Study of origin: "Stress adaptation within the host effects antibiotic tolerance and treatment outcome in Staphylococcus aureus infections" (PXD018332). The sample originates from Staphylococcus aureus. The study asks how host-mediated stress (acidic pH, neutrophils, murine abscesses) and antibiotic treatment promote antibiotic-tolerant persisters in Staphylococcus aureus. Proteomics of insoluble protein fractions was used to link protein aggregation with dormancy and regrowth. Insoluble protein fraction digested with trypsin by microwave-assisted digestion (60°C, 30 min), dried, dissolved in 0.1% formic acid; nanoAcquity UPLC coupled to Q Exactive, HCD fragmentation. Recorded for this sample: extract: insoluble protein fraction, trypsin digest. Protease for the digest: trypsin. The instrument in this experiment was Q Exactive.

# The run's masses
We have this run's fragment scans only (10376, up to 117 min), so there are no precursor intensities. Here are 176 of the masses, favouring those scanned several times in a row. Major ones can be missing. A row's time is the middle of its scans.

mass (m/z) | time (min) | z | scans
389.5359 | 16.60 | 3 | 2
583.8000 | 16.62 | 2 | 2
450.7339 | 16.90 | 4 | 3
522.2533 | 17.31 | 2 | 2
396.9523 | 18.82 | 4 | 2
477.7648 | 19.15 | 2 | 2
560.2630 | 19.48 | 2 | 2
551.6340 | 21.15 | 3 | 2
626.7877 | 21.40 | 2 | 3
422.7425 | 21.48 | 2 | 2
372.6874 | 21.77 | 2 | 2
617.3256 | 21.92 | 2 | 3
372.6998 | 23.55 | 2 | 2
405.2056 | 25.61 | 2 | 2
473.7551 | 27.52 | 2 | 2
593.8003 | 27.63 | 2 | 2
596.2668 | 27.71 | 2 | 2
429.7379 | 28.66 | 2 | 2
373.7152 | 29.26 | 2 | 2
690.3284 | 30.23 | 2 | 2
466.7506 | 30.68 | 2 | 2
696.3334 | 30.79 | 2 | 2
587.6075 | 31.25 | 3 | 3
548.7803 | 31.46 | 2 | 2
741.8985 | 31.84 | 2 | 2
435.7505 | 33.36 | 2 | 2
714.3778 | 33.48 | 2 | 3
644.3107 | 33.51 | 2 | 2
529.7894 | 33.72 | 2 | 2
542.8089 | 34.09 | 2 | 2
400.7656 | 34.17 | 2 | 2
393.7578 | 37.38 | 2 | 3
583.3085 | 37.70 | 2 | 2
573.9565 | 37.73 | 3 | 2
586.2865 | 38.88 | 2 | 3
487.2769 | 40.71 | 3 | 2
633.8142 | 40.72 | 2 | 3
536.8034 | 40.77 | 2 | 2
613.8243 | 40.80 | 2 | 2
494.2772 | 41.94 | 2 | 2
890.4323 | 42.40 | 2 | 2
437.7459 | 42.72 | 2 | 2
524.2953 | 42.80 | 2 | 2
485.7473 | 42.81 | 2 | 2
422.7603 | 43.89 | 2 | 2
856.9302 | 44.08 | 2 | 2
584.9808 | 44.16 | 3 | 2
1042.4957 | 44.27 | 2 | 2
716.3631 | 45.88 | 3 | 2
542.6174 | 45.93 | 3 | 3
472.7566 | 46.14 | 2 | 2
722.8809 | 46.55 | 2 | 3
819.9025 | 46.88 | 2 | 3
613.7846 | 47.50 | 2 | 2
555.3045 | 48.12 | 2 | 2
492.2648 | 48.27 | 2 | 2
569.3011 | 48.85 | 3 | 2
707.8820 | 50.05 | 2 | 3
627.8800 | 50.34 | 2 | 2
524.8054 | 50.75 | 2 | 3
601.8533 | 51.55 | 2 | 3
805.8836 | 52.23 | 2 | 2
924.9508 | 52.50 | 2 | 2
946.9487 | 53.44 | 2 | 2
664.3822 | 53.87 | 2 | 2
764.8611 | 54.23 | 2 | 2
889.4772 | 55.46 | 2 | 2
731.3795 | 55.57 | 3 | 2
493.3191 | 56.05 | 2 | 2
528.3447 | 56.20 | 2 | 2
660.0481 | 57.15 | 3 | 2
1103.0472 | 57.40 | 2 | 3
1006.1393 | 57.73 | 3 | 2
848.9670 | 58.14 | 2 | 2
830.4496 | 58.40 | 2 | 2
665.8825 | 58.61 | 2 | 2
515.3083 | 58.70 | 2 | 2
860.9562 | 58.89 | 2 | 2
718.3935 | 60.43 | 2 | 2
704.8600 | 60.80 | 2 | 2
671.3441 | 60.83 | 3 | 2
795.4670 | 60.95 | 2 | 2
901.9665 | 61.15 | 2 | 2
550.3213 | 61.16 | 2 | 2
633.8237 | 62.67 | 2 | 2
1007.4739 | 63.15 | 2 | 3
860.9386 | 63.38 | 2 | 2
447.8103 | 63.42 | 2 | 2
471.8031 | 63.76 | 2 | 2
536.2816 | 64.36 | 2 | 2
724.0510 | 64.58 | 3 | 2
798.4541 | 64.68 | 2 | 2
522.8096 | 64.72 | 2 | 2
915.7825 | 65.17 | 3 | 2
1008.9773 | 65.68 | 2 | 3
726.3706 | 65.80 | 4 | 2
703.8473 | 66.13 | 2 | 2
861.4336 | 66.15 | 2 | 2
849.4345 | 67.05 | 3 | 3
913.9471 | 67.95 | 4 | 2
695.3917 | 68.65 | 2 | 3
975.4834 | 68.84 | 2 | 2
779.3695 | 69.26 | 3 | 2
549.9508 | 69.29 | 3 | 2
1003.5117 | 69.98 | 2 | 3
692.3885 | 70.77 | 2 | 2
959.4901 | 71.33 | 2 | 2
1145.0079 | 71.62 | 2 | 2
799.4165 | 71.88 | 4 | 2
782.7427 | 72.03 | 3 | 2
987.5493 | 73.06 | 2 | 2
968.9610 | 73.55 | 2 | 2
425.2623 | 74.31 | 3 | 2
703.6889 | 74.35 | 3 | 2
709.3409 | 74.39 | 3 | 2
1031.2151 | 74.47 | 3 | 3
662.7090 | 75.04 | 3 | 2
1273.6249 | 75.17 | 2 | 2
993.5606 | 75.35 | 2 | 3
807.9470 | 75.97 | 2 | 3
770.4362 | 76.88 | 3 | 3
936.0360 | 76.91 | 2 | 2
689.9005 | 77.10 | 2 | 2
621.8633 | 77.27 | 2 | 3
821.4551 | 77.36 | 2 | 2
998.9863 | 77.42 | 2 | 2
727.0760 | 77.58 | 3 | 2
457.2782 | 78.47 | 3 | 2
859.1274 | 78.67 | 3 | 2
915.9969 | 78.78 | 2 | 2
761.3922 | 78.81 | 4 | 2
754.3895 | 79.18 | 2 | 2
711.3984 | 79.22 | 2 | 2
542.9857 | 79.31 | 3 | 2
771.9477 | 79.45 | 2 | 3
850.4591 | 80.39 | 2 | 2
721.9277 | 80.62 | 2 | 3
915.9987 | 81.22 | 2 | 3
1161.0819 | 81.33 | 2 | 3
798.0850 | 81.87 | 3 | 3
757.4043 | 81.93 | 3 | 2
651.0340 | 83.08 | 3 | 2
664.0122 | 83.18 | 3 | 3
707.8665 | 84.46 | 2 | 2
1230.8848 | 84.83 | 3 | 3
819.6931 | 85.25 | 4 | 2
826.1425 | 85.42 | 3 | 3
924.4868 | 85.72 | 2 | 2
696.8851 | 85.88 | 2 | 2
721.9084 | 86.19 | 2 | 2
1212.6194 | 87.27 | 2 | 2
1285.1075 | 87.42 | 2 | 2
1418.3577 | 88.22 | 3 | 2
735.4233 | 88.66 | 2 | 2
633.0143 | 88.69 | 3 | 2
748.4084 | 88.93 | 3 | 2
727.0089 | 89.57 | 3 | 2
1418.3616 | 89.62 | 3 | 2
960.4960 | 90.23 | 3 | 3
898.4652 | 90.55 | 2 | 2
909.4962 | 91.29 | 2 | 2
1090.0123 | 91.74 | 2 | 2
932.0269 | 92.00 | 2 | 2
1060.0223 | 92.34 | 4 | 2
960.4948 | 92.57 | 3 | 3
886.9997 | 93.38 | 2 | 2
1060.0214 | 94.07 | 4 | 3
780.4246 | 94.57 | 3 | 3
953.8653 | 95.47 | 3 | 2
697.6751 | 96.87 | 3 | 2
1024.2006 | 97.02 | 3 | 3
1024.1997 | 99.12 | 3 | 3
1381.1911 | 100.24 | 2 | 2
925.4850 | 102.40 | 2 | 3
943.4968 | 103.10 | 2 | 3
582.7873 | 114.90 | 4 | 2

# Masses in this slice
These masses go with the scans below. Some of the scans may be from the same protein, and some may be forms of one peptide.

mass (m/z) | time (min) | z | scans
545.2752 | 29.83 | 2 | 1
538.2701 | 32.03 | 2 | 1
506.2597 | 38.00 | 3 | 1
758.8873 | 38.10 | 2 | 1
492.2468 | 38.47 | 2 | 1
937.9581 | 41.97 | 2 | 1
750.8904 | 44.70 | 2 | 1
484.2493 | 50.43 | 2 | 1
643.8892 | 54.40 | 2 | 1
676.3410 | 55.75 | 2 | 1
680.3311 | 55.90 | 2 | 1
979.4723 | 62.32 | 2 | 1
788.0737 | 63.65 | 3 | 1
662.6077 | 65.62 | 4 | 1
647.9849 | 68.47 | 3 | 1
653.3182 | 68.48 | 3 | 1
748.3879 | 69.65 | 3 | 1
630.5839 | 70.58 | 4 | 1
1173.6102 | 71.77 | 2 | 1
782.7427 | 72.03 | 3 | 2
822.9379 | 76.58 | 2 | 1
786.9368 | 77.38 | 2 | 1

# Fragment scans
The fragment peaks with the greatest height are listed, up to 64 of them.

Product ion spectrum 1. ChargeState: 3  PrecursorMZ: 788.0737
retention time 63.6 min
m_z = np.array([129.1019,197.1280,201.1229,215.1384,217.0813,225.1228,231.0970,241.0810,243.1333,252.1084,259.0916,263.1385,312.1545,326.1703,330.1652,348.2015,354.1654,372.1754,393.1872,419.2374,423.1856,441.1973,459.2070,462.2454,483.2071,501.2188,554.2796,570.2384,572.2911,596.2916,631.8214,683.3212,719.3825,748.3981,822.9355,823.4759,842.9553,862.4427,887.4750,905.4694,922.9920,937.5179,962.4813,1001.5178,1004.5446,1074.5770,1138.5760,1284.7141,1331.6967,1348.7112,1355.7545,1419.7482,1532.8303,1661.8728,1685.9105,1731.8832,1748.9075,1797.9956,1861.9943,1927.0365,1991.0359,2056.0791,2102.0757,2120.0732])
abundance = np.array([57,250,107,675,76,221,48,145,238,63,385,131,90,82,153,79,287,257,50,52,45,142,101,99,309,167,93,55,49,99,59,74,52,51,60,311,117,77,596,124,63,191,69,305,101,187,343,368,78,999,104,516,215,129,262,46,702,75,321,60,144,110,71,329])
Proposed sequence: EIEELSELAPLHNPANLM(ox)GIR
Confidence: almost certain, 99%
Alternatives: n/a
Ions assigned: 719.38 -> y6 | 887.48 -> y8 | 1001.52 -> y9 | 1138.58 -> y10 | 1348.71 -> y12 | 1419.75 -> y13 | 1532.83 -> y14 | 1661.87 -> y15 | 1748.91 -> y16 | 1861.99 -> y17 | 1991.04 -> y18 | 2120.07 -> y19 | 243.13 -> b2 | 372.18 -> b3 | 501.22 -> b4 | 823.48 -> y8-CH4SO | 937.52 -> y9-CH4SO | 1074.58 -> y10-CH4SO | 1284.71 -> y12-CH4SO | 1331.70 -> y12-NH3 | 1355.75 -> y13-CH4SO | 822.94 -> y15-NH3 2+ | 1731.88 -> y16-NH3 | 1798.00 -> y17-CH4SO | 922.99 -> y17-NH3 2+ | 1927.04 -> y18-CH4SO | 2056.08 -> y19-CH4SO | 2102.08 -> y19-H2O | 225.12 -> b2-H2O | 354.17 -> b3-H2O | 483.21 -> b4-H2O | 596.29 -> b5-H2O | 683.32 -> b6-H2O | 215.14 -> a2 | 201.12 -> internal LS | 217.08 -> internal SE | 231.10 -> internal EE-CO | 241.08 -> internal EE-H2O | 252.11 -> internal HN | 259.09 -> internal EE | 312.15 -> internal ELS-H2O | 330.17 -> internal ELS | 348.20 -> internal PLH | 419.24 -> internal APLH | 459.21 -> internal EELS | 462.25 -> internal PLHN

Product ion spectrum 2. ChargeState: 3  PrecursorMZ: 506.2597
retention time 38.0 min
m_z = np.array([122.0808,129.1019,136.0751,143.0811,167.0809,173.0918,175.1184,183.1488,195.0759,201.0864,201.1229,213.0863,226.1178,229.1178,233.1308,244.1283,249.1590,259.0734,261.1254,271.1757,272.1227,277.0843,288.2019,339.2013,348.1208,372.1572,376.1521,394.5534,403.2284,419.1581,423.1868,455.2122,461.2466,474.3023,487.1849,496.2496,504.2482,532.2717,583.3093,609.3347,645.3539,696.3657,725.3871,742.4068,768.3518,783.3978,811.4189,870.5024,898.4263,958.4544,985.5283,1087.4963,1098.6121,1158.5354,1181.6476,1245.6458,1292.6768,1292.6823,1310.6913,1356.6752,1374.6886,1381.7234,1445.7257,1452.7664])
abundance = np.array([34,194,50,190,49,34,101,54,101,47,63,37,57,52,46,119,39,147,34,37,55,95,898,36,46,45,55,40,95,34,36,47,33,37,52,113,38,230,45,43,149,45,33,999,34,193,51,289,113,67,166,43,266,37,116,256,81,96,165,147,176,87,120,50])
Proposed sequence: AAEM(ox)LDKPIEDLR
Confidence: almost certain, 99%
Alternatives: n/a
Ions assigned: 175.12 -> y1 | 288.20 -> y2 | 403.23 -> y3 | 532.27 -> y4 | 645.35 -> y5 | 742.41 -> y6 | 870.50 -> y7 | 985.53 -> y8 | 1098.61 -> y9 | 1245.65 -> y10 | 1374.69 -> y11 | 1445.73 -> y12 | 143.08 -> b2 | 272.12 -> b3 | 419.16 -> b4 | 271.18 -> y2-NH3 | 725.39 -> y6-NH3 | 1181.65 -> y10-CH4SO | 1310.69 -> y11-CH4SO | 1356.68 -> y11-H2O | 1381.72 -> y12-CH4SO | 244.13 -> a3 | 173.09 -> internal AE-CO | 201.09 -> internal AE | 201.12 -> internal LD-CO | 229.12 -> internal LD | 233.13 -> internal M(ox)L-CO | 259.07 -> internal EM(ox)-H2O | 261.13 -> internal M(ox)L | 277.08 -> internal EM(ox) | 348.12 -> internal AEM(ox) | 376.15 -> internal M(ox)LD | 455.21 -> internal PIED | 504.25 -> internal M(ox)LDK

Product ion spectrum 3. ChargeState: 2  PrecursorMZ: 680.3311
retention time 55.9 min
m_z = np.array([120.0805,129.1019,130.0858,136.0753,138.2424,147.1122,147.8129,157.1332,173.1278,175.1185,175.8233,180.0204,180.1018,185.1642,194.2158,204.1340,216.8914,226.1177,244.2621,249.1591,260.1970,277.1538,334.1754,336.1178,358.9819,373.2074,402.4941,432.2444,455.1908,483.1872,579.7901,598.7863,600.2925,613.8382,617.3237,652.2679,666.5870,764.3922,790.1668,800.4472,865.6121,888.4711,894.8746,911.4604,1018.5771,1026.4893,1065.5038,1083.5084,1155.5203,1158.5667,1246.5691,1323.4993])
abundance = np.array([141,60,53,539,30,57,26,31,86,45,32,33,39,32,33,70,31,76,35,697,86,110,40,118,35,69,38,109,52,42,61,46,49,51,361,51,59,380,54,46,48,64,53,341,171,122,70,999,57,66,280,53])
Proposed sequence: IYGDFFGQGDIK
Confidence: almost certain, 99%
Alternatives: n/a
Ions assigned: 147.11 -> y1 | 260.20 -> y2 | 432.24 -> y4 | 617.32 -> y6 | 764.39 -> y7 | 911.46 -> y8 | 1026.49 -> y9 | 1083.51 -> y10 | 1246.57 -> y11 | 277.15 -> b2 | 334.18 -> b3 | 129.10 -> y1-H2O | 130.09 -> y1-NH3 | 600.29 -> y6-NH3 | 1065.50 -> y10-H2O | 249.16 -> a2 | 336.12 -> internal YGD | 483.19 -> internal YGDF | 120.08 -> F immonium | 136.08 -> Y immonium

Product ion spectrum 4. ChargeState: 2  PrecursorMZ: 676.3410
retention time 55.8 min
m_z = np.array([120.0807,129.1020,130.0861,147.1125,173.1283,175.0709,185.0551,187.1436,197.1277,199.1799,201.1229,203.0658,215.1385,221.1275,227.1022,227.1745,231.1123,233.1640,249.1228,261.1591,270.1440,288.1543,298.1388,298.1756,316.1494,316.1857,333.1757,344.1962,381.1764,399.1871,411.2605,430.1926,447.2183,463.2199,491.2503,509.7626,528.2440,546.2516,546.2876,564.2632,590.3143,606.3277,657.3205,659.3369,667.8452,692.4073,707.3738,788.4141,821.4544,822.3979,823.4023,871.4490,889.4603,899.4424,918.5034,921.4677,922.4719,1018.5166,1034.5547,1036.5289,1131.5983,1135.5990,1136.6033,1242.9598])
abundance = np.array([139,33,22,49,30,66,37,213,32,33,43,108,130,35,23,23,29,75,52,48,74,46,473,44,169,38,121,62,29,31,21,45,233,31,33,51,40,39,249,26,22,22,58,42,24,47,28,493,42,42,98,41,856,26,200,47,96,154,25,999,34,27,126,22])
Proposed sequence: DSIFTIEVNGEK
Confidence: almost certain, 99%
Alternatives: n/a
Ions assigned: 147.11 -> y1 | 333.18 -> y3 | 447.22 -> y4 | 546.29 -> y5 | 788.41 -> y7 | 889.46 -> y8 | 1036.53 -> y9 | 203.07 -> b2 | 316.15 -> b3 | 463.22 -> b4 | 564.26 -> b5 | 129.10 -> y1-H2O | 130.09 -> y1-NH3 | 430.19 -> y4-NH3 | 657.32 -> y6-H2O | 871.45 -> y8-H2O | 1018.52 -> y9-H2O | 509.76 -> y9-H2O 2+ | 1131.60 -> y10-H2O | 185.06 -> b2-H2O | 298.14 -> b3-H2O | 546.25 -> b5-H2O | 659.34 -> b6-H2O | 175.07 -> a2 | 288.15 -> a3 | 173.13 -> internal SI-CO | 187.14 -> internal TI-CO | 197.13 -> internal TI-H2O | 201.12 -> internal SI | 215.14 -> internal TI | 221.13 -> internal FT-CO | 231.11 -> internal FT-H2O | 233.16 -> internal IF-CO | 249.12 -> internal FT | 261.16 -> internal IF | 491.25 -> internal FTIE | 120.08 -> F immonium

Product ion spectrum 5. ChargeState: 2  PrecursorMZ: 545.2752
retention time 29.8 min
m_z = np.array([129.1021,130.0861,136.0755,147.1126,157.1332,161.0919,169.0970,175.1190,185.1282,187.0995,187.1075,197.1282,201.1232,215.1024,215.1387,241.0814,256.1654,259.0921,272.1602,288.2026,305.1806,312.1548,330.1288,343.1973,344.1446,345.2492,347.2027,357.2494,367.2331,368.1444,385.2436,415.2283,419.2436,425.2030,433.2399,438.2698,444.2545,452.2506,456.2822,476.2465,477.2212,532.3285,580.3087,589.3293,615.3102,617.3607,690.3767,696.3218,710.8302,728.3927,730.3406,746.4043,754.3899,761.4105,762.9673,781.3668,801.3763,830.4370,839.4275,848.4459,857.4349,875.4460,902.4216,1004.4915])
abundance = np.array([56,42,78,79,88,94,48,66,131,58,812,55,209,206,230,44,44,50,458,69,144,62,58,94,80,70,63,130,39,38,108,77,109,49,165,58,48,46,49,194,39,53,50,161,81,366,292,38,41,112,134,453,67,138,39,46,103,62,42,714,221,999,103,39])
Proposed sequence: DVEEALQGTK
Confidence: almost certain, 99%
Alternatives: n/a
Ions assigned: 147.11 -> y1 | 305.18 -> y3 | 433.24 -> y4 | 617.36 -> y6 | 746.40 -> y7 | 875.45 -> y8 | 215.10 -> b2 | 344.14 -> b3 | 129.10 -> y1-H2O | 130.09 -> y1-NH3 | 415.23 -> y4-H2O | 728.39 -> y7-H2O | 857.43 -> y8-H2O | 187.11 -> a2 | 157.13 -> internal AL-CO | 185.13 -> internal AL | 241.08 -> internal EE-H2O | 259.09 -> internal EE | 330.13 -> internal EEA
Further peaks fit a co-eluting peptide: EISATIETAR/2 at m/z 545.79, with 175.12 -> y1 | 347.20 -> y3 | 476.25 -> y4 | 589.33 -> y5 | 690.38 -> y6 | 761.41 -> y7 | 848.45 -> y8

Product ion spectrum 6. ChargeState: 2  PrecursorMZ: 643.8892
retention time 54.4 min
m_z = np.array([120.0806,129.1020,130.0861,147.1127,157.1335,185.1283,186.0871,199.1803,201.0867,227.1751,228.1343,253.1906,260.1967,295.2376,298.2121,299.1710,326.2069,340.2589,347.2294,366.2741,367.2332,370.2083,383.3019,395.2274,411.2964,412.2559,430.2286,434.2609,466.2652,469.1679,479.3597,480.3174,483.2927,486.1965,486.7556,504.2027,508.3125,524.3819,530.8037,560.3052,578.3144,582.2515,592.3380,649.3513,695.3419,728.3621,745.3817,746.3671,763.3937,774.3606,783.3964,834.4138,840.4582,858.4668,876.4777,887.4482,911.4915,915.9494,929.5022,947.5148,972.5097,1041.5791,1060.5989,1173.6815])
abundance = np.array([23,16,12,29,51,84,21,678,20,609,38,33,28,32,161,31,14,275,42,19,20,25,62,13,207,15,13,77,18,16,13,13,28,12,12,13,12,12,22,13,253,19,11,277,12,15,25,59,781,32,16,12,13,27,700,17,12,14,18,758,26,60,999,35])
Proposed sequence: LILAINAGSSSLK
Confidence: almost certain, 99%
Alternatives: n/a
Ions assigned: 147.11 -> y1 | 260.20 -> y2 | 347.23 -> y3 | 434.26 -> y4 | 578.31 -> y6 | 649.35 -> y7 | 763.39 -> y8 | 876.48 -> y9 | 947.51 -> y10 | 1060.60 -> y11 | 530.80 -> y11 2+ | 1173.68 -> y12 | 227.18 -> b2 | 340.26 -> b3 | 411.30 -> b4 | 524.38 -> b5 | 129.10 -> y1-H2O | 130.09 -> y1-NH3 | 560.31 -> y6-H2O | 745.38 -> y8-H2O | 746.37 -> y8-NH3 | 858.47 -> y9-H2O | 430.23 -> y9-NH3 2+ | 929.50 -> y10-H2O | 199.18 -> a2 | 383.30 -> a4 | 157.13 -> internal LA-CO | 185.13 -> internal LA | 186.09 -> internal NA | 228.13 -> internal IN | 298.21 -> internal ILA | 299.17 -> internal AIN | 370.21 -> internal AINA | 412.26 -> internal LAIN

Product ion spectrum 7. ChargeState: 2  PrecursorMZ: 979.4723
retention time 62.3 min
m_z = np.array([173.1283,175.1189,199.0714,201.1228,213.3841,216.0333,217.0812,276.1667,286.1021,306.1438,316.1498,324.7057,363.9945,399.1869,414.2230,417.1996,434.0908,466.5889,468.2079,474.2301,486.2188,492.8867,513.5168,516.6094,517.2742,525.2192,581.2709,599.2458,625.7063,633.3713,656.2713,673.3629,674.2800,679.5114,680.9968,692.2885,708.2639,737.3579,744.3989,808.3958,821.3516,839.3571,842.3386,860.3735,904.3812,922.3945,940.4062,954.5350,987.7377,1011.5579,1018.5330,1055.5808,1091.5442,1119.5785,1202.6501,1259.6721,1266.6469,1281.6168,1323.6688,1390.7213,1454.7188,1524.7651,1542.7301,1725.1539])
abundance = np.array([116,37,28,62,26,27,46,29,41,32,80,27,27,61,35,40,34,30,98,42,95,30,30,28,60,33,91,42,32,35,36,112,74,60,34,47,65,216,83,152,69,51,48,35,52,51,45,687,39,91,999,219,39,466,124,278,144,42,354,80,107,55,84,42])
Proposed sequence: SIDTSMGFTPLAGVTM(ox)GTR
Confidence: almost certain, 99%
Alternatives: n/a
Ions assigned: 175.12 -> y1 | 276.17 -> y2 | 581.27 -> y5 | 737.36 -> y7 | 808.40 -> y8 | 1018.53 -> y10 | 1119.58 -> y11 | 1266.65 -> y12 | 1323.67 -> y13 | 1454.72 -> y14 | 201.12 -> b2 | 316.15 -> b3 | 417.20 -> b4 | 692.29 -> b7 | 839.36 -> b8 | 940.41 -> b9 | 517.27 -> y5-CH4SO | 673.36 -> y7-CH4SO | 744.40 -> y8-CH4SO | 954.54 -> y10-CH4SO | 1055.58 -> y11-CH4SO | 1202.65 -> y12-CH4SO | 1259.67 -> y13-CH4SO | 399.19 -> b4-H2O | 486.22 -> b5-H2O | 674.28 -> b7-H2O | 821.35 -> b8-H2O | 922.39 -> b9-H2O | 173.13 -> a2 | 199.07 -> internal DT-H2O | 217.08 -> internal DT | 306.14 -> internal GFT

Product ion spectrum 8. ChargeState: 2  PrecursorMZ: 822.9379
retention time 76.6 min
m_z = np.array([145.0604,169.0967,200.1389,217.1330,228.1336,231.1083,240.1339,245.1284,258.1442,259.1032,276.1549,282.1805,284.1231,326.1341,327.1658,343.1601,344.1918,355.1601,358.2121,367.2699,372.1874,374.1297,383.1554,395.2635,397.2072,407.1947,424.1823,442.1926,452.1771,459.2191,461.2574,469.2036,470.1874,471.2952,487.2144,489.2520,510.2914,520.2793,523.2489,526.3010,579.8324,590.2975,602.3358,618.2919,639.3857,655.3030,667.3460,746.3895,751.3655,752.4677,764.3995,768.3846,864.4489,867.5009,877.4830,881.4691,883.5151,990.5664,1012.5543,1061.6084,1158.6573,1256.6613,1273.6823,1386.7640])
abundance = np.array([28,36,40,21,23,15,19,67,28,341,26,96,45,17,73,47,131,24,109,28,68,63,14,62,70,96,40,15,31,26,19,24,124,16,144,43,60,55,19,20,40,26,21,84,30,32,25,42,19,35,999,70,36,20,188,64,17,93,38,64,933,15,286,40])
Proposed sequence: SGNIDPALIPFIMEK
Confidence: more likely than not, 80%
Alternatives: SGNLDPALIPFIMEK - less likely, 15%
Leucine and isoleucine cannot be told apart here.
Ions assigned for the leading candidate: 276.15 -> y2 | 407.19 -> y3 | 520.28 -> y4 | 667.35 -> y5 | 764.40 -> y6 | 877.48 -> y7 | 990.57 -> y8 | 1061.61 -> y9 | 1158.66 -> y10 | 579.83 -> y10 2+ | 1273.68 -> y11 | 1386.76 -> y12 | 145.06 -> b2 | 259.10 -> b3 | 372.19 -> b4 | 487.21 -> b5 | 655.30 -> b7 | 768.38 -> b8 | 881.47 -> b9 | 258.14 -> y2-H2O | 746.39 -> y6-H2O | 1256.66 -> y11-NH3 | 355.16 -> b4-NH3 | 469.20 -> b5-H2O | 470.19 -> b5-NH3 | 751.37 -> b8-NH3 | 864.45 -> b9-NH3 | 231.11 -> a3 | 344.19 -> a4 | 459.22 -> a5 | 169.10 -> internal PA | 200.14 -> internal NI-CO | 217.13 -> internal PF-CO | 228.13 -> internal NI | 245.13 -> internal PF | 282.18 -> internal PAL | 284.12 -> internal DPA | 343.16 -> internal NID | 358.21 -> internal IPF | 395.26 -> internal PALI | 397.21 -> internal IDPA | 471.30 -> internal LIPF | 489.25 -> internal PFIM | 618.29 -> internal PFIME | 639.39 -> internal PALIPF

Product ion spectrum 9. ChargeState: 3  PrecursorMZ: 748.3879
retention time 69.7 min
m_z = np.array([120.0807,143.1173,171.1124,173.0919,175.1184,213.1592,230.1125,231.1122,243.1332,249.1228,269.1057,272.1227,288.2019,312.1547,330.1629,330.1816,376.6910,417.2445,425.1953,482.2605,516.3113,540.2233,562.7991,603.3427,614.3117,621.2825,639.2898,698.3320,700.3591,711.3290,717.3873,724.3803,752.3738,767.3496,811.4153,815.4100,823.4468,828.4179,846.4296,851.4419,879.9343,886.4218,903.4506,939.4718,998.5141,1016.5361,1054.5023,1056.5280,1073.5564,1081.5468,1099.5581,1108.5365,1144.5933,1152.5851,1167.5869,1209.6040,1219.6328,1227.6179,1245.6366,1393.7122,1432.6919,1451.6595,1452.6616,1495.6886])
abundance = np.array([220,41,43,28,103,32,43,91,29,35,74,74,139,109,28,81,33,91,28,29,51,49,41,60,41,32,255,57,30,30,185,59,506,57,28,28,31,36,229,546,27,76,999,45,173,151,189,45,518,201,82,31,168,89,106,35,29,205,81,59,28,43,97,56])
Proposed sequence: MHGVDVIVFTAGIGENSVEIR
Confidence: almost certain, 99%
Alternatives: n/a
Ions assigned: 175.12 -> y1 | 288.20 -> y2 | 417.24 -> y3 | 516.31 -> y4 | 603.34 -> y5 | 717.39 -> y6 | 846.43 -> y7 | 903.45 -> y8 | 1016.54 -> y9 | 1073.56 -> y10 | 1144.59 -> y11 | 1245.64 -> y12 | 269.11 -> b2 | 425.20 -> b4 | 540.22 -> b5 | 639.29 -> b6 | 752.37 -> b7 | 376.69 -> b7 2+ | 851.44 -> b8 | 998.51 -> b9 | 1099.56 -> b10 | 1227.62 -> b12 | 614.31 -> b12 2+ | 700.36 -> y6-NH3 | 828.42 -> y7-H2O | 886.42 -> y8-NH3 | 1056.53 -> y10-NH3 | 621.28 -> b6-H2O | 1081.55 -> b10-H2O | 1152.59 -> b11-H2O | 1209.60 -> b12-H2O | 724.38 -> a7 | 823.45 -> a8 | 143.12 -> internal GI-CO | 171.11 -> internal GI | 173.09 -> internal TA | 213.16 -> internal VI | 230.11 -> internal TAG | 231.11 -> internal FT-H2O | 243.13 -> internal EI | 249.12 -> internal FT | 272.12 -> internal GVD | 120.08 -> F immonium

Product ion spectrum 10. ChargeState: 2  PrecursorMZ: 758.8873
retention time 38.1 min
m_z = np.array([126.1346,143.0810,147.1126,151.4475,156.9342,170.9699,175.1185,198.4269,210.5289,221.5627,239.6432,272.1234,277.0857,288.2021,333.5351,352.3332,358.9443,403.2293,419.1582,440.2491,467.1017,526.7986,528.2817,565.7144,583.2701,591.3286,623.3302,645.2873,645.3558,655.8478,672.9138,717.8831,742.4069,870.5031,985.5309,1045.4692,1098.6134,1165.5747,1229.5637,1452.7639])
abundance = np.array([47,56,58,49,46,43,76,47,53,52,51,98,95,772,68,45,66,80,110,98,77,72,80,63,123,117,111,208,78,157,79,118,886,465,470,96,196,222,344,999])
Same neutral mass as scan 2, in a different charge state and at about the same time. Shared peaks include scan 2's y1, y2, y3, y5, y6, y7, y8 and y9.
Proposed sequence: AAEM(ox)LDKPIEDLR
Confidence: almost certain, 99%
Alternatives: n/a
Ions assigned: 175.12 -> y1 | 288.20 -> y2 | 403.23 -> y3 | 645.36 -> y5 | 742.41 -> y6 | 870.50 -> y7 | 985.53 -> y8 | 1098.61 -> y9 | 623.33 -> y10 2+ | 143.08 -> b2 | 272.12 -> b3 | 419.16 -> b4 | 1229.56 -> b11 | 591.33 -> y10-CH4SO 2+ | 583.27 -> b6-CH4SO | 1165.57 -> b11-CH4SO | 277.09 -> internal EM(ox)

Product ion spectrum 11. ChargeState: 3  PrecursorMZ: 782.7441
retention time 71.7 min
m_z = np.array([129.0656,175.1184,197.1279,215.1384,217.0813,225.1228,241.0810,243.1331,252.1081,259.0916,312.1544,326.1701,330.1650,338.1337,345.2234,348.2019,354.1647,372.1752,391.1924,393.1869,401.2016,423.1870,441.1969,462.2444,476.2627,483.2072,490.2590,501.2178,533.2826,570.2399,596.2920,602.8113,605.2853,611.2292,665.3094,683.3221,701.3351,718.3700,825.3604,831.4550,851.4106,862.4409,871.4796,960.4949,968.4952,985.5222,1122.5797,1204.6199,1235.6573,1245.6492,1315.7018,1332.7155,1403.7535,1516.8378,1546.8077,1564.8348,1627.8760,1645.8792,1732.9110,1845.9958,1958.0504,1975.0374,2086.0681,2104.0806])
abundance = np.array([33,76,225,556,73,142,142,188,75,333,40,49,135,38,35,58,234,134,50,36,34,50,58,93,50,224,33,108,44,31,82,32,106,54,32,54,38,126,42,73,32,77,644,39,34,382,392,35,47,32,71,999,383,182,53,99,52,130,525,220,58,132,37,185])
Relative to scan 1, this peptide measures about 15.99 Da lighter. Recurring here: that scan's b2, b3 and b4. Shifted by that mass: that scan's y8 to 871.48, y9 to 985.52, y10 to 1122.58, y12 to 1332.72, y13 to 1403.75.
Proposed sequence: EIEELSELAPLHNPANLMGIR
Confidence: almost certain, 99%
Alternatives: n/a
Ions assigned: 175.12 -> y1 | 345.22 -> y3 | 476.26 -> y4 | 871.48 -> y8 | 985.52 -> y9 | 1122.58 -> y10 | 1235.66 -> y11 | 1332.72 -> y12 | 1403.75 -> y13 | 1516.84 -> y14 | 1645.88 -> y15 | 1732.91 -> y16 | 1846.00 -> y17 | 1975.04 -> y18 | 2104.08 -> y19 | 243.13 -> b2 | 372.18 -> b3 | 501.22 -> b4 | 701.34 -> b6 | 968.50 -> y9-NH3 | 1315.70 -> y12-NH3 | 1627.88 -> y15-H2O | 2086.07 -> y19-H2O | 225.12 -> b2-H2O | 354.16 -> b3-H2O | 483.21 -> b4-H2O | 596.29 -> b5-H2O | 683.32 -> b6-H2O | 215.14 -> a2 | 217.08 -> internal SE | 241.08 -> internal EE-H2O | 252.11 -> internal HN | 259.09 -> internal EE | 312.15 -> internal ELS-H2O | 330.17 -> internal ELS | 348.20 -> internal PLH | 401.20 -> internal SELA | 462.24 -> internal PLHN

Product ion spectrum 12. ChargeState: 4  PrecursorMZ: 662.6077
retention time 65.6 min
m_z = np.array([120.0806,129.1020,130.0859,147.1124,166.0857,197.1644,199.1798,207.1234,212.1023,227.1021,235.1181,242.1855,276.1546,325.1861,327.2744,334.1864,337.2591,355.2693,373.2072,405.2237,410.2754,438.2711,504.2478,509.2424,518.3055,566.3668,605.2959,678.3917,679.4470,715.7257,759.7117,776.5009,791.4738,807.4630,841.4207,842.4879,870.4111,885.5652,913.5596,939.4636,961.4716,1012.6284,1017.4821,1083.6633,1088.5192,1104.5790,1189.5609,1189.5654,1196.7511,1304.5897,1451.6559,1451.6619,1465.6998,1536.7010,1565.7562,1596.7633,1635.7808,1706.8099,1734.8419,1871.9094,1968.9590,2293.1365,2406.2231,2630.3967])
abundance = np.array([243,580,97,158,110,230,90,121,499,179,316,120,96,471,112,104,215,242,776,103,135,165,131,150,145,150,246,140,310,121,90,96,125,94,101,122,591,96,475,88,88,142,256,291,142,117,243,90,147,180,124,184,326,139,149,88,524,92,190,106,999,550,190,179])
Proposed sequence: KLLPNIPHVAIFDTAFHQTMPEK
Confidence: almost certain, 99%
Alternatives: n/a
Ions assigned: 147.11 -> y1 | 276.15 -> y2 | 373.21 -> y3 | 504.25 -> y4 | 605.30 -> y5 | 870.41 -> y7 | 1017.48 -> y8 | 509.24 -> y8 2+ | 1088.52 -> y9 | 1189.57 -> y10 | 1304.59 -> y11 | 1451.66 -> y12 | 1635.78 -> y14 | 1734.84 -> y15 | 1871.91 -> y16 | 1968.96 -> y17 | 2293.14 -> y20 | 2406.22 -> y21 | 242.19 -> b2 | 355.27 -> b3 | 566.37 -> b5 | 679.45 -> b6 | 776.50 -> b7 | 913.56 -> b8 | 1012.63 -> b9 | 1083.66 -> b10 | 1196.75 -> b11 | 129.10 -> y1-H2O | 130.09 -> y1-NH3 | 337.26 -> b3-H2O | 327.27 -> a3 | 885.57 -> a8 | 207.12 -> internal PH-CO | 212.10 -> internal PN | 227.10 -> internal PE | 235.12 -> internal PH | 325.19 -> internal LPN | 334.19 -> internal PHV | 405.22 -> internal PHVA | 438.27 -> internal LLPN | 518.31 -> internal PHVAI | 120.08 -> F immonium

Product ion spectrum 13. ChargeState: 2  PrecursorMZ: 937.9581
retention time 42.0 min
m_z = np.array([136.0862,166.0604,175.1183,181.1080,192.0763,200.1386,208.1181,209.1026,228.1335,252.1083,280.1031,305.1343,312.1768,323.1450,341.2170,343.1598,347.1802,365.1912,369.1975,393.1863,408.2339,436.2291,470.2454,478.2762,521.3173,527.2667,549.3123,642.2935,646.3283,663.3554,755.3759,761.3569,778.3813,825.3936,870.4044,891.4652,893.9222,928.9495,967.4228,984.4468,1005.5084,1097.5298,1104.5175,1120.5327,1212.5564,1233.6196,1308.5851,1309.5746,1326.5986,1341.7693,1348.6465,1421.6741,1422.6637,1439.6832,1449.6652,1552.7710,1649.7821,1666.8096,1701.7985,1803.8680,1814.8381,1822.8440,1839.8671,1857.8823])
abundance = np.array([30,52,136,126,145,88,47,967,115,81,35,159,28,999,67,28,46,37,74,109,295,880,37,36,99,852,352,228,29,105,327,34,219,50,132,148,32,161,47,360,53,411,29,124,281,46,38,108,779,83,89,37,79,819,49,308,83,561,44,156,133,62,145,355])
Proposed sequence: AHNIINDINDIDGTGHR
Confidence: almost certain, 99%
Alternatives: n/a
Ions assigned: 175.12 -> y1 | 312.18 -> y2 | 369.20 -> y3 | 470.25 -> y4 | 527.27 -> y5 | 642.29 -> y6 | 755.38 -> y7 | 870.40 -> y8 | 984.45 -> y9 | 1097.53 -> y10 | 1212.56 -> y11 | 1326.60 -> y12 | 1439.68 -> y13 | 1552.77 -> y14 | 1666.81 -> y15 | 1803.87 -> y16 | 209.10 -> b2 | 323.15 -> b3 | 436.23 -> b4 | 549.31 -> b5 | 663.36 -> b6 | 778.38 -> b7 | 891.47 -> b8 | 1005.51 -> b9 | 1120.53 -> b10 | 1233.62 -> b11 | 1348.65 -> b12 | 967.42 -> y9-NH3 | 1308.59 -> y12-H2O | 1309.57 -> y12-NH3 | 1421.67 -> y13-H2O | 1422.66 -> y13-NH3 | 1649.78 -> y15-NH3 | 825.39 -> y15-NH3 2+ | 893.92 -> y16-NH3 2+ | 305.13 -> b3-H2O | 646.33 -> b6-NH3 | 761.36 -> b7-NH3 | 181.11 -> a2 | 408.23 -> a4 | 521.32 -> a5 | 928.95 -> precursor-H2O 2+ | 200.14 -> internal NI-CO | 228.13 -> internal NI | 252.11 -> internal HN | 341.22 -> internal NII | 343.16 -> internal IND | 365.19 -> internal HNI | 478.28 -> internal HNII

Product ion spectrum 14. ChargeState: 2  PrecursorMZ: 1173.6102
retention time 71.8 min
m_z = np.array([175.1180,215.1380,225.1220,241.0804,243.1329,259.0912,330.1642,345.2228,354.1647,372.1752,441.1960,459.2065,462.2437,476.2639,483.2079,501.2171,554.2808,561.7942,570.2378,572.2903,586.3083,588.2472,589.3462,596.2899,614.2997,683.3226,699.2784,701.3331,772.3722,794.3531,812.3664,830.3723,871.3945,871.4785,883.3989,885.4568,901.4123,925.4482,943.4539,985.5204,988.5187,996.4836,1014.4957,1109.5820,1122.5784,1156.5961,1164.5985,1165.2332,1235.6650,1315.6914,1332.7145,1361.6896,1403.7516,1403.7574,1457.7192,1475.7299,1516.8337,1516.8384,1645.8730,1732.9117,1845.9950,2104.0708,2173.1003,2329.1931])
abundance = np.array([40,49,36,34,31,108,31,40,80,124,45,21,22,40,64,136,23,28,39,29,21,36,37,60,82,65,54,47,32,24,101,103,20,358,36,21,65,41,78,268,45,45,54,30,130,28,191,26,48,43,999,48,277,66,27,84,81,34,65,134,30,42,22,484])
Same neutral mass as scan 11, at another charge and at about the same time. The peaks in common include scan 11's y11, y12, y13, y14, y15, y16, y17 and y19.
Proposed sequence: EIEELSELAPLHNPANLMGIR
Confidence: almost certain, 99%
Alternatives: n/a
Ions assigned: 175.12 -> y1 | 345.22 -> y3 | 476.26 -> y4 | 589.35 -> y5 | 871.48 -> y8 | 985.52 -> y9 | 1122.58 -> y10 | 561.79 -> y10 2+ | 1235.67 -> y11 | 1332.71 -> y12 | 1403.76 -> y13 | 1516.84 -> y14 | 1645.87 -> y15 | 1732.91 -> y16 | 1846.00 -> y17 | 2104.07 -> y19 | 243.13 -> b2 | 372.18 -> b3 | 501.22 -> b4 | 614.30 -> b5 | 701.33 -> b6 | 830.37 -> b7 | 943.45 -> b8 | 1014.50 -> b9 | 1361.69 -> b12 | 1475.73 -> b13 | 1315.69 -> y12-NH3 | 225.12 -> b2-H2O | 354.16 -> b3-H2O | 483.21 -> b4-H2O | 596.29 -> b5-H2O | 683.32 -> b6-H2O | 812.37 -> b7-H2O | 925.45 -> b8-H2O | 996.48 -> b9-H2O | 1457.72 -> b13-H2O | 215.14 -> a2 | 586.31 -> a5 | 1164.60 -> precursor-H2O 2+ | 241.08 -> internal EE-H2O | 259.09 -> internal EE | 330.16 -> internal ELS | 459.21 -> internal EELS | 462.24 -> internal PLHN

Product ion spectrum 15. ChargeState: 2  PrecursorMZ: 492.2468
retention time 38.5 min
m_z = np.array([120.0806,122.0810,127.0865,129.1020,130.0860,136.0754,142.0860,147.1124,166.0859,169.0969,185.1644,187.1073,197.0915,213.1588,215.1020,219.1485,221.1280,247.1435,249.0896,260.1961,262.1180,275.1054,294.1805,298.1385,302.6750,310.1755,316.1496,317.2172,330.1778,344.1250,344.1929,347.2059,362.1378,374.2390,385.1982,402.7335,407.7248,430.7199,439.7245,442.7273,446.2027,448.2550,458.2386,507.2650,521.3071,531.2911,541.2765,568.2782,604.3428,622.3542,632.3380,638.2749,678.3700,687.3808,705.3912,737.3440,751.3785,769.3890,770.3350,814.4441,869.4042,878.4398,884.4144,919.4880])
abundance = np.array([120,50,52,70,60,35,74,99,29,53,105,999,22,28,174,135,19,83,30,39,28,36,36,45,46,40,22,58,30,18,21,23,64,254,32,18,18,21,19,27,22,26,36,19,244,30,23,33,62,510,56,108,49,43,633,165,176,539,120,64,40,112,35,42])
Proposed sequence: DVM(ox)TFGGLK
Confidence: almost certain, 99%
Alternatives: n/a
Ions assigned: 147.11 -> y1 | 260.20 -> y2 | 317.22 -> y3 | 374.24 -> y4 | 521.31 -> y5 | 622.35 -> y6 | 769.39 -> y7 | 385.20 -> y7 2+ | 215.10 -> b2 | 362.14 -> b3 | 129.10 -> y1-H2O | 130.09 -> y1-NH3 | 604.34 -> y6-H2O | 302.68 -> y6-H2O 2+ | 705.39 -> y7-CH4SO | 751.38 -> y7-H2O | 197.09 -> b2-H2O | 298.14 -> b3-CH4SO | 344.13 -> b3-H2O | 187.11 -> a2 | 249.09 -> internal M(ox)T | 262.12 -> internal FGG | 120.08 -> F immonium

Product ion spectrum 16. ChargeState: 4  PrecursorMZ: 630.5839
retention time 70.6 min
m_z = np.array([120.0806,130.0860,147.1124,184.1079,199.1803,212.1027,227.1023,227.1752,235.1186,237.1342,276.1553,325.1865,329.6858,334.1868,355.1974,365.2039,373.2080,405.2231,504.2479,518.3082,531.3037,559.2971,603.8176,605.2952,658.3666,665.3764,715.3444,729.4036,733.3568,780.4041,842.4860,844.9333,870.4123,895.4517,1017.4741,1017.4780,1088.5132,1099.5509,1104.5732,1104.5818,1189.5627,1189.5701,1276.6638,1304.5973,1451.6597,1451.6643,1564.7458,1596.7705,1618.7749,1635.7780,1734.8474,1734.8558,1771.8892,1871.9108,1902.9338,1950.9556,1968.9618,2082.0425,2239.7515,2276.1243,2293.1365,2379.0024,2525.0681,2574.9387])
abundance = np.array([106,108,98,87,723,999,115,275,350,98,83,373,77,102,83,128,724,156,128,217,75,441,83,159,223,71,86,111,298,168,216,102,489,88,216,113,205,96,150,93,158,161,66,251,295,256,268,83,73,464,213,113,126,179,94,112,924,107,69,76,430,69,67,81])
Compared with scan 12, this peptide measures about 128.10 Da lighter. The peaks in common include that scan's y10, y11, y12, y14, y15, y16, y17 and y20. Shifted by that mass: that scan's b3 to 227.18 (b2 here).
Proposed sequence: LLPNIPHVAIFDTAFHQTMPEK
Confidence: almost certain, 99%
Alternatives: n/a
Ions assigned: 147.11 -> y1 | 276.16 -> y2 | 373.21 -> y3 | 504.25 -> y4 | 605.30 -> y5 | 733.36 -> y6 | 870.41 -> y7 | 1017.48 -> y8 | 1088.51 -> y9 | 1189.57 -> y10 | 1304.60 -> y11 | 1451.66 -> y12 | 1564.75 -> y13 | 1635.78 -> y14 | 1734.86 -> y15 | 1871.91 -> y16 | 1968.96 -> y17 | 2082.04 -> y18 | 2293.14 -> y20 | 227.18 -> b2 | 130.09 -> y1-NH3 | 355.20 -> y3-H2O | 715.34 -> y6-H2O | 1950.96 -> y17-H2O | 2276.12 -> y20-NH3 | 199.18 -> a2 | 184.11 -> internal PN-CO | 212.10 -> internal PN | 227.10 -> internal PE | 235.12 -> internal PH | 237.13 -> internal HV | 325.19 -> internal LPN | 334.19 -> internal PHV | 405.22 -> internal PHVA | 518.31 -> internal PHVAI | 559.30 -> internal PNIPH | 658.37 -> internal PNIPHV | 665.38 -> internal PHVAIF | 120.08 -> F immonium

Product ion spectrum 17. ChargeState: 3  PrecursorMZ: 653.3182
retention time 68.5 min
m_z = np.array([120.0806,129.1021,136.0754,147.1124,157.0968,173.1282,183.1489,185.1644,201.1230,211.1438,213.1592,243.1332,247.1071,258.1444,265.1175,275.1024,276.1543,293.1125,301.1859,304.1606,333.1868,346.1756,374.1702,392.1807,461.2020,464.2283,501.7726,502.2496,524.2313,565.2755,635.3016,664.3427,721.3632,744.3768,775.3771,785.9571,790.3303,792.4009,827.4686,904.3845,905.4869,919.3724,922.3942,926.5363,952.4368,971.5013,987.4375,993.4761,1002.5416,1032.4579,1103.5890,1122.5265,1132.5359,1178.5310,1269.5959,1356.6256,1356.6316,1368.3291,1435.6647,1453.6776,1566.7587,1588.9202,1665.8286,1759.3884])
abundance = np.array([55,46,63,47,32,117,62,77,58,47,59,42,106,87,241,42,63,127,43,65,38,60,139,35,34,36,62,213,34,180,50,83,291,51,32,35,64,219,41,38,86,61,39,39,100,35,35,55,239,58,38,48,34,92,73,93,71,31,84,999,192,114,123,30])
Proposed sequence: SIDTSM(ox)GFTPLAGVTMGTR
Confidence: almost certain, 99%
Alternatives: n/a
Ions assigned: 333.19 -> y3 | 464.23 -> y4 | 565.28 -> y5 | 664.34 -> y6 | 721.36 -> y7 | 792.40 -> y8 | 905.49 -> y9 | 1002.54 -> y10 | 501.77 -> y10 2+ | 1103.59 -> y11 | 201.12 -> b2 | 775.38 -> y8-NH3 | 173.13 -> a2 | 258.14 -> internal GVT | 346.18 -> internal FTP | 120.08 -> F immonium

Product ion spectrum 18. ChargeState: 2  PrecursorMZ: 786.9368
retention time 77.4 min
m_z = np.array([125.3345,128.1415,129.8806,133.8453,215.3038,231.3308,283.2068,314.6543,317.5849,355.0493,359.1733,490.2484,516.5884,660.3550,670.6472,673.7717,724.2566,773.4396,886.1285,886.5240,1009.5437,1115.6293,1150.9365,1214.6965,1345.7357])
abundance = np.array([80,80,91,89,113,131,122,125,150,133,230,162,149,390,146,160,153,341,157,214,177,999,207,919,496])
Proposed sequence: NLMVTQILGIDDIK
Confidence: almost certain, 99%
Alternatives: n/a
Ions assigned: 490.25 -> y4 | 660.36 -> y6 | 773.44 -> y7 | 886.52 -> y8 | 1115.63 -> y10 | 1214.70 -> y11 | 1345.74 -> y12 | 359.17 -> b3

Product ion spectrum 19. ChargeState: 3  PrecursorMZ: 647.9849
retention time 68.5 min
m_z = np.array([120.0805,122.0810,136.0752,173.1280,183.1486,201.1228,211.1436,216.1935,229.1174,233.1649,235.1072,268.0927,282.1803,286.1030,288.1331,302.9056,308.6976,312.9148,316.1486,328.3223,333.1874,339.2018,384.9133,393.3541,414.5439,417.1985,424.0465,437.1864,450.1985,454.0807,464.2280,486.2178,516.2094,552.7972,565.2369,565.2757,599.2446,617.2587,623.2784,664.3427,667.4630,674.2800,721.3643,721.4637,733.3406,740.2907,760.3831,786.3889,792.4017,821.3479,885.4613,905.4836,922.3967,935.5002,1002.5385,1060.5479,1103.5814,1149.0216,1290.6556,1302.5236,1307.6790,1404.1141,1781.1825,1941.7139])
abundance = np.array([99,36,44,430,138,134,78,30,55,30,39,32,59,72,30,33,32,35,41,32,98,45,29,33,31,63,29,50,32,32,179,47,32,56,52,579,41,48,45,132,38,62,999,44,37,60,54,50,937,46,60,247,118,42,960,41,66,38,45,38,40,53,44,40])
Against scan 7, the neutral mass is about 16.00 Da lighter. The peaks in common include that scan's b2, b3 and b4. Moved by the same mass: scan 7's y5 to 565.28, y7 to 721.36, y8 to 792.40, y10 to 1002.54, y11 to 1103.58.
Proposed sequence: SIDTSMGFTPLAGVTMGTR
Confidence: almost certain, 99%
Alternatives: n/a
Ions assigned: 333.19 -> y3 | 464.23 -> y4 | 565.28 -> y5 | 664.34 -> y6 | 721.36 -> y7 | 792.40 -> y8 | 905.48 -> y9 | 1002.54 -> y10 | 1103.58 -> y11 | 1307.68 -> y13 | 201.12 -> b2 | 316.15 -> b3 | 417.20 -> b4 | 1290.66 -> y13-NH3 | 486.22 -> b5-H2O | 617.26 -> b6-H2O | 674.28 -> b7-H2O | 821.35 -> b8-H2O | 922.40 -> b9-H2O | 173.13 -> a2 | 183.15 -> internal PL-CO | 211.14 -> internal PL | 229.12 -> internal ID | 282.18 -> internal PLA | 339.20 -> internal PLAG | 437.19 -> internal MGFT | 120.08 -> F immonium

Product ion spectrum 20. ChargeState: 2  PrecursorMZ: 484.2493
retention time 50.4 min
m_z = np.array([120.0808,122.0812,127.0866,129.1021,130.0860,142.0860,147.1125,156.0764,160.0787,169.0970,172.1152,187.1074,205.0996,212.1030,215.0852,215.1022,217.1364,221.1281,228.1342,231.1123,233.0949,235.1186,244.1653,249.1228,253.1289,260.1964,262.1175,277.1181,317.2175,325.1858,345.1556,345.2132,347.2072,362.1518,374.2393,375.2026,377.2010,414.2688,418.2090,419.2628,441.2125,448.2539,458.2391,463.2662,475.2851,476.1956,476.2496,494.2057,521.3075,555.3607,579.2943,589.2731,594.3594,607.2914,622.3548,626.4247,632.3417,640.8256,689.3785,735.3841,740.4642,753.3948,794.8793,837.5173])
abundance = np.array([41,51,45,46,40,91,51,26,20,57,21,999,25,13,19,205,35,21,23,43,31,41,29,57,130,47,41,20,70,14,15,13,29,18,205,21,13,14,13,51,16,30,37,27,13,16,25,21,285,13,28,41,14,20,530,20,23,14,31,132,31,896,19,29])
Relative to scan 15, the neutral mass is about 16.00 Da lighter. The peaks in common include scan 15's b2, y1, y2, y3, y4, y5 and y6. Moved by the same mass, divided by the ion's charge: that scan's y7 to 753.39, y7 2+ to 377.20.
Proposed sequence: DVMTFGGLK
Confidence: almost certain, 99%
Alternatives: n/a
Ions assigned: 147.11 -> y1 | 260.20 -> y2 | 317.22 -> y3 | 374.24 -> y4 | 521.31 -> y5 | 622.35 -> y6 | 753.39 -> y7 | 377.20 -> y7 2+ | 215.10 -> b2 | 129.10 -> y1-H2O | 130.09 -> y1-NH3 | 735.38 -> y7-H2O | 187.11 -> a2 | 205.10 -> internal MT-CO | 215.09 -> internal MT-H2O | 221.13 -> internal TF-CO | 228.13 -> internal GGL | 231.11 -> internal TF-H2O | 233.09 -> internal MT | 249.12 -> internal TF | 262.12 -> internal FGG | 375.20 -> internal FGGL | 120.08 -> F immonium

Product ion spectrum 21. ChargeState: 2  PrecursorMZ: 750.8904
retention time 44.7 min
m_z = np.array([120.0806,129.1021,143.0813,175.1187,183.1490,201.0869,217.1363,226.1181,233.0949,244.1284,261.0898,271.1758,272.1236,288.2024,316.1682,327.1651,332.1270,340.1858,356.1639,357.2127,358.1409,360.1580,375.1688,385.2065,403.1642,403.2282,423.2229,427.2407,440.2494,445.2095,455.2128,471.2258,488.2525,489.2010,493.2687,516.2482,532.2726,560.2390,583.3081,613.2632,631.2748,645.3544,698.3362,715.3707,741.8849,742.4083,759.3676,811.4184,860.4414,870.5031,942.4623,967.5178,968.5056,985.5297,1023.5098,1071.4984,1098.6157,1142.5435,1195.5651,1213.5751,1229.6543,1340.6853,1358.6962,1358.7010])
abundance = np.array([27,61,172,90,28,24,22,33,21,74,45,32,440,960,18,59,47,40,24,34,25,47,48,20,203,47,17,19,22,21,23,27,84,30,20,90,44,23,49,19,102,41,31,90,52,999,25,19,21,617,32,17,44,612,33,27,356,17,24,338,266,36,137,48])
Against scan 2, the neutral mass is about 15.99 Da lighter. Shared peaks include scan 2's y2, y3, y4, y5, y6, y7, y8 and y9. Moved by the same mass: scan 2's b4 to 403.16, y10 to 1229.65, y11 to 1358.70.
Proposed sequence: AAEMLDKPIEDLR
Confidence: almost certain, 99%
Alternatives: n/a
Ions assigned: 175.12 -> y1 | 288.20 -> y2 | 403.23 -> y3 | 532.27 -> y4 | 645.35 -> y5 | 742.41 -> y6 | 870.50 -> y7 | 985.53 -> y8 | 493.27 -> y8 2+ | 1098.62 -> y9 | 1229.65 -> y10 | 1358.70 -> y11 | 715.37 -> y12 2+ | 143.08 -> b2 | 272.12 -> b3 | 403.16 -> b4 | 516.25 -> b5 | 631.27 -> b6 | 759.37 -> b7 | 1213.58 -> b11 | 271.18 -> y2-NH3 | 427.24 -> y7-NH3 2+ | 967.52 -> y8-H2O | 968.51 -> y8-NH3 | 1340.69 -> y11-H2O | 613.26 -> b6-H2O | 1195.57 -> b11-H2O | 244.13 -> a3 | 375.17 -> a4 | 488.25 -> a5 | 741.88 -> precursor-H2O 2+ | 201.09 -> internal AE | 233.09 -> internal EM-CO | 261.09 -> internal EM | 332.13 -> internal AEM | 340.19 -> internal PIE | 357.21 -> internal LDK | 360.16 -> internal MLD | 445.21 -> internal AEML | 455.21 -> internal PIED | 489.20 -> internal EMLD

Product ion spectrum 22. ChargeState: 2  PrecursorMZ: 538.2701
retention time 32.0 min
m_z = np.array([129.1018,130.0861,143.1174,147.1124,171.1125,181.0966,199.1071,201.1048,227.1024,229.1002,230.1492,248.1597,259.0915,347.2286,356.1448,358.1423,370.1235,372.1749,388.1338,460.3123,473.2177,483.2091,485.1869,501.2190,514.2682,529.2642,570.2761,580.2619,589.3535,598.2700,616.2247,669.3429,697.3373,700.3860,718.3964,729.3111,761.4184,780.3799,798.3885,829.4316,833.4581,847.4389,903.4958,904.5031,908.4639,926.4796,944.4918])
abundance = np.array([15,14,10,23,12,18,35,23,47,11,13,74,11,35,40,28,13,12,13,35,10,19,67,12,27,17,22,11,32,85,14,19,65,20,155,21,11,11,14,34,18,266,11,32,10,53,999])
Proposed sequence: MPEEELVTK
Confidence: almost certain, 99%
Alternatives: n/a
Ions assigned: 147.11 -> y1 | 248.16 -> y2 | 347.23 -> y3 | 460.31 -> y4 | 589.35 -> y5 | 718.40 -> y6 | 847.44 -> y7 | 944.49 -> y8 | 229.10 -> b2 | 358.14 -> b3 | 616.22 -> b5 | 729.31 -> b6 | 129.10 -> y1-H2O | 130.09 -> y1-NH3 | 230.15 -> y2-H2O | 700.39 -> y6-H2O | 829.43 -> y7-H2O | 926.48 -> y8-H2O | 201.10 -> a2 | 529.26 -> precursor-H2O 2+ | 199.11 -> internal PE-CO | 227.10 -> internal PE | 259.09 -> internal EE | 356.14 -> internal PEE | 370.12 -> internal EEE-H2O | 372.17 -> internal EEL | 388.13 -> internal EEE | 485.19 -> internal PEEE | 501.22 -> internal EEEL | 598.27 -> internal PEEEL | 697.34 -> internal PEEELV

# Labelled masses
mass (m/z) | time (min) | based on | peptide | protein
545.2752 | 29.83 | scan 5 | DVEEALQGTK | SAV0327
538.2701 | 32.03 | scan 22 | MPEEELVTK | ackA
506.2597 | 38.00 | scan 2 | AAEM(ox)LDKPIEDLR | ackA
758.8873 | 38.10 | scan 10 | AAEM(ox)LDKPIEDLR | ackA
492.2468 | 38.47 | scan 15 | DVM(ox)TFGGLK | ackA
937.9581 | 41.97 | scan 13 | AHNIINDINDIDGTGHR | ackA
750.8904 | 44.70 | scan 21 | AAEMLDKPIEDLR | ackA
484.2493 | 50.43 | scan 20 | DVMTFGGLK | ackA
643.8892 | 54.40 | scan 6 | LILAINAGSSSLK | ackA
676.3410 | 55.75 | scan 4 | DSIFTIEVNGEK | ackA
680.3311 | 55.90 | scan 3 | IYGDFFGQGDIK | SAV0327
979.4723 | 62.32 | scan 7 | SIDTSMGFTPLAGVTM(ox)GTR | ackA
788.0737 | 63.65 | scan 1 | EIEELSELAPLHNPANLM(ox)GIR | ackA
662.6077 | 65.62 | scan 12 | KLLPNIPHVAIFDTAFHQTMPEK | ackA
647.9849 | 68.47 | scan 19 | SIDTSMGFTPLAGVTMGTR | ackA
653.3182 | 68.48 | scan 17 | SIDTSM(ox)GFTPLAGVTMGTR | ackA
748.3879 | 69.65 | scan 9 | MHGVDVIVFTAGIGENSVEIR | ackA
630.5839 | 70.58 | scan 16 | LLPNIPHVAIFDTAFHQTMPEK | ackA
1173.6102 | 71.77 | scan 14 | EIEELSELAPLHNPANLMGIR | ackA
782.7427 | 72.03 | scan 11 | EIEELSELAPLHNPANLMGIR | ackA
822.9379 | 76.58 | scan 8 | SGNIDPALIPFIMEK (I or L uncertain) | ackA
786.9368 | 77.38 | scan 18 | NLMVTQILGIDDIK | SAV0327

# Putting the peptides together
- Scans 1, 2, 4, 6, 7, 8, 9, 10, 11, 12, 13, 14, 15, 16, 17, 19, 20, 21 and 22: 12 peptides of Acetate kinase (ackA, Q99TF2). These scans cover residues 4-16, 22-30, 40-51, 74-90, 111-131, 135-157, 190-202, 222-255, 319-339 and 392-400 of its 400 residues.
- Scans 3, 5 and 18: 3 peptides of Lipoate--protein ligase 2 (SAV0327, A0A0H3JX98). These scans cover residues 208-221 and 286-307 of its 340 residues.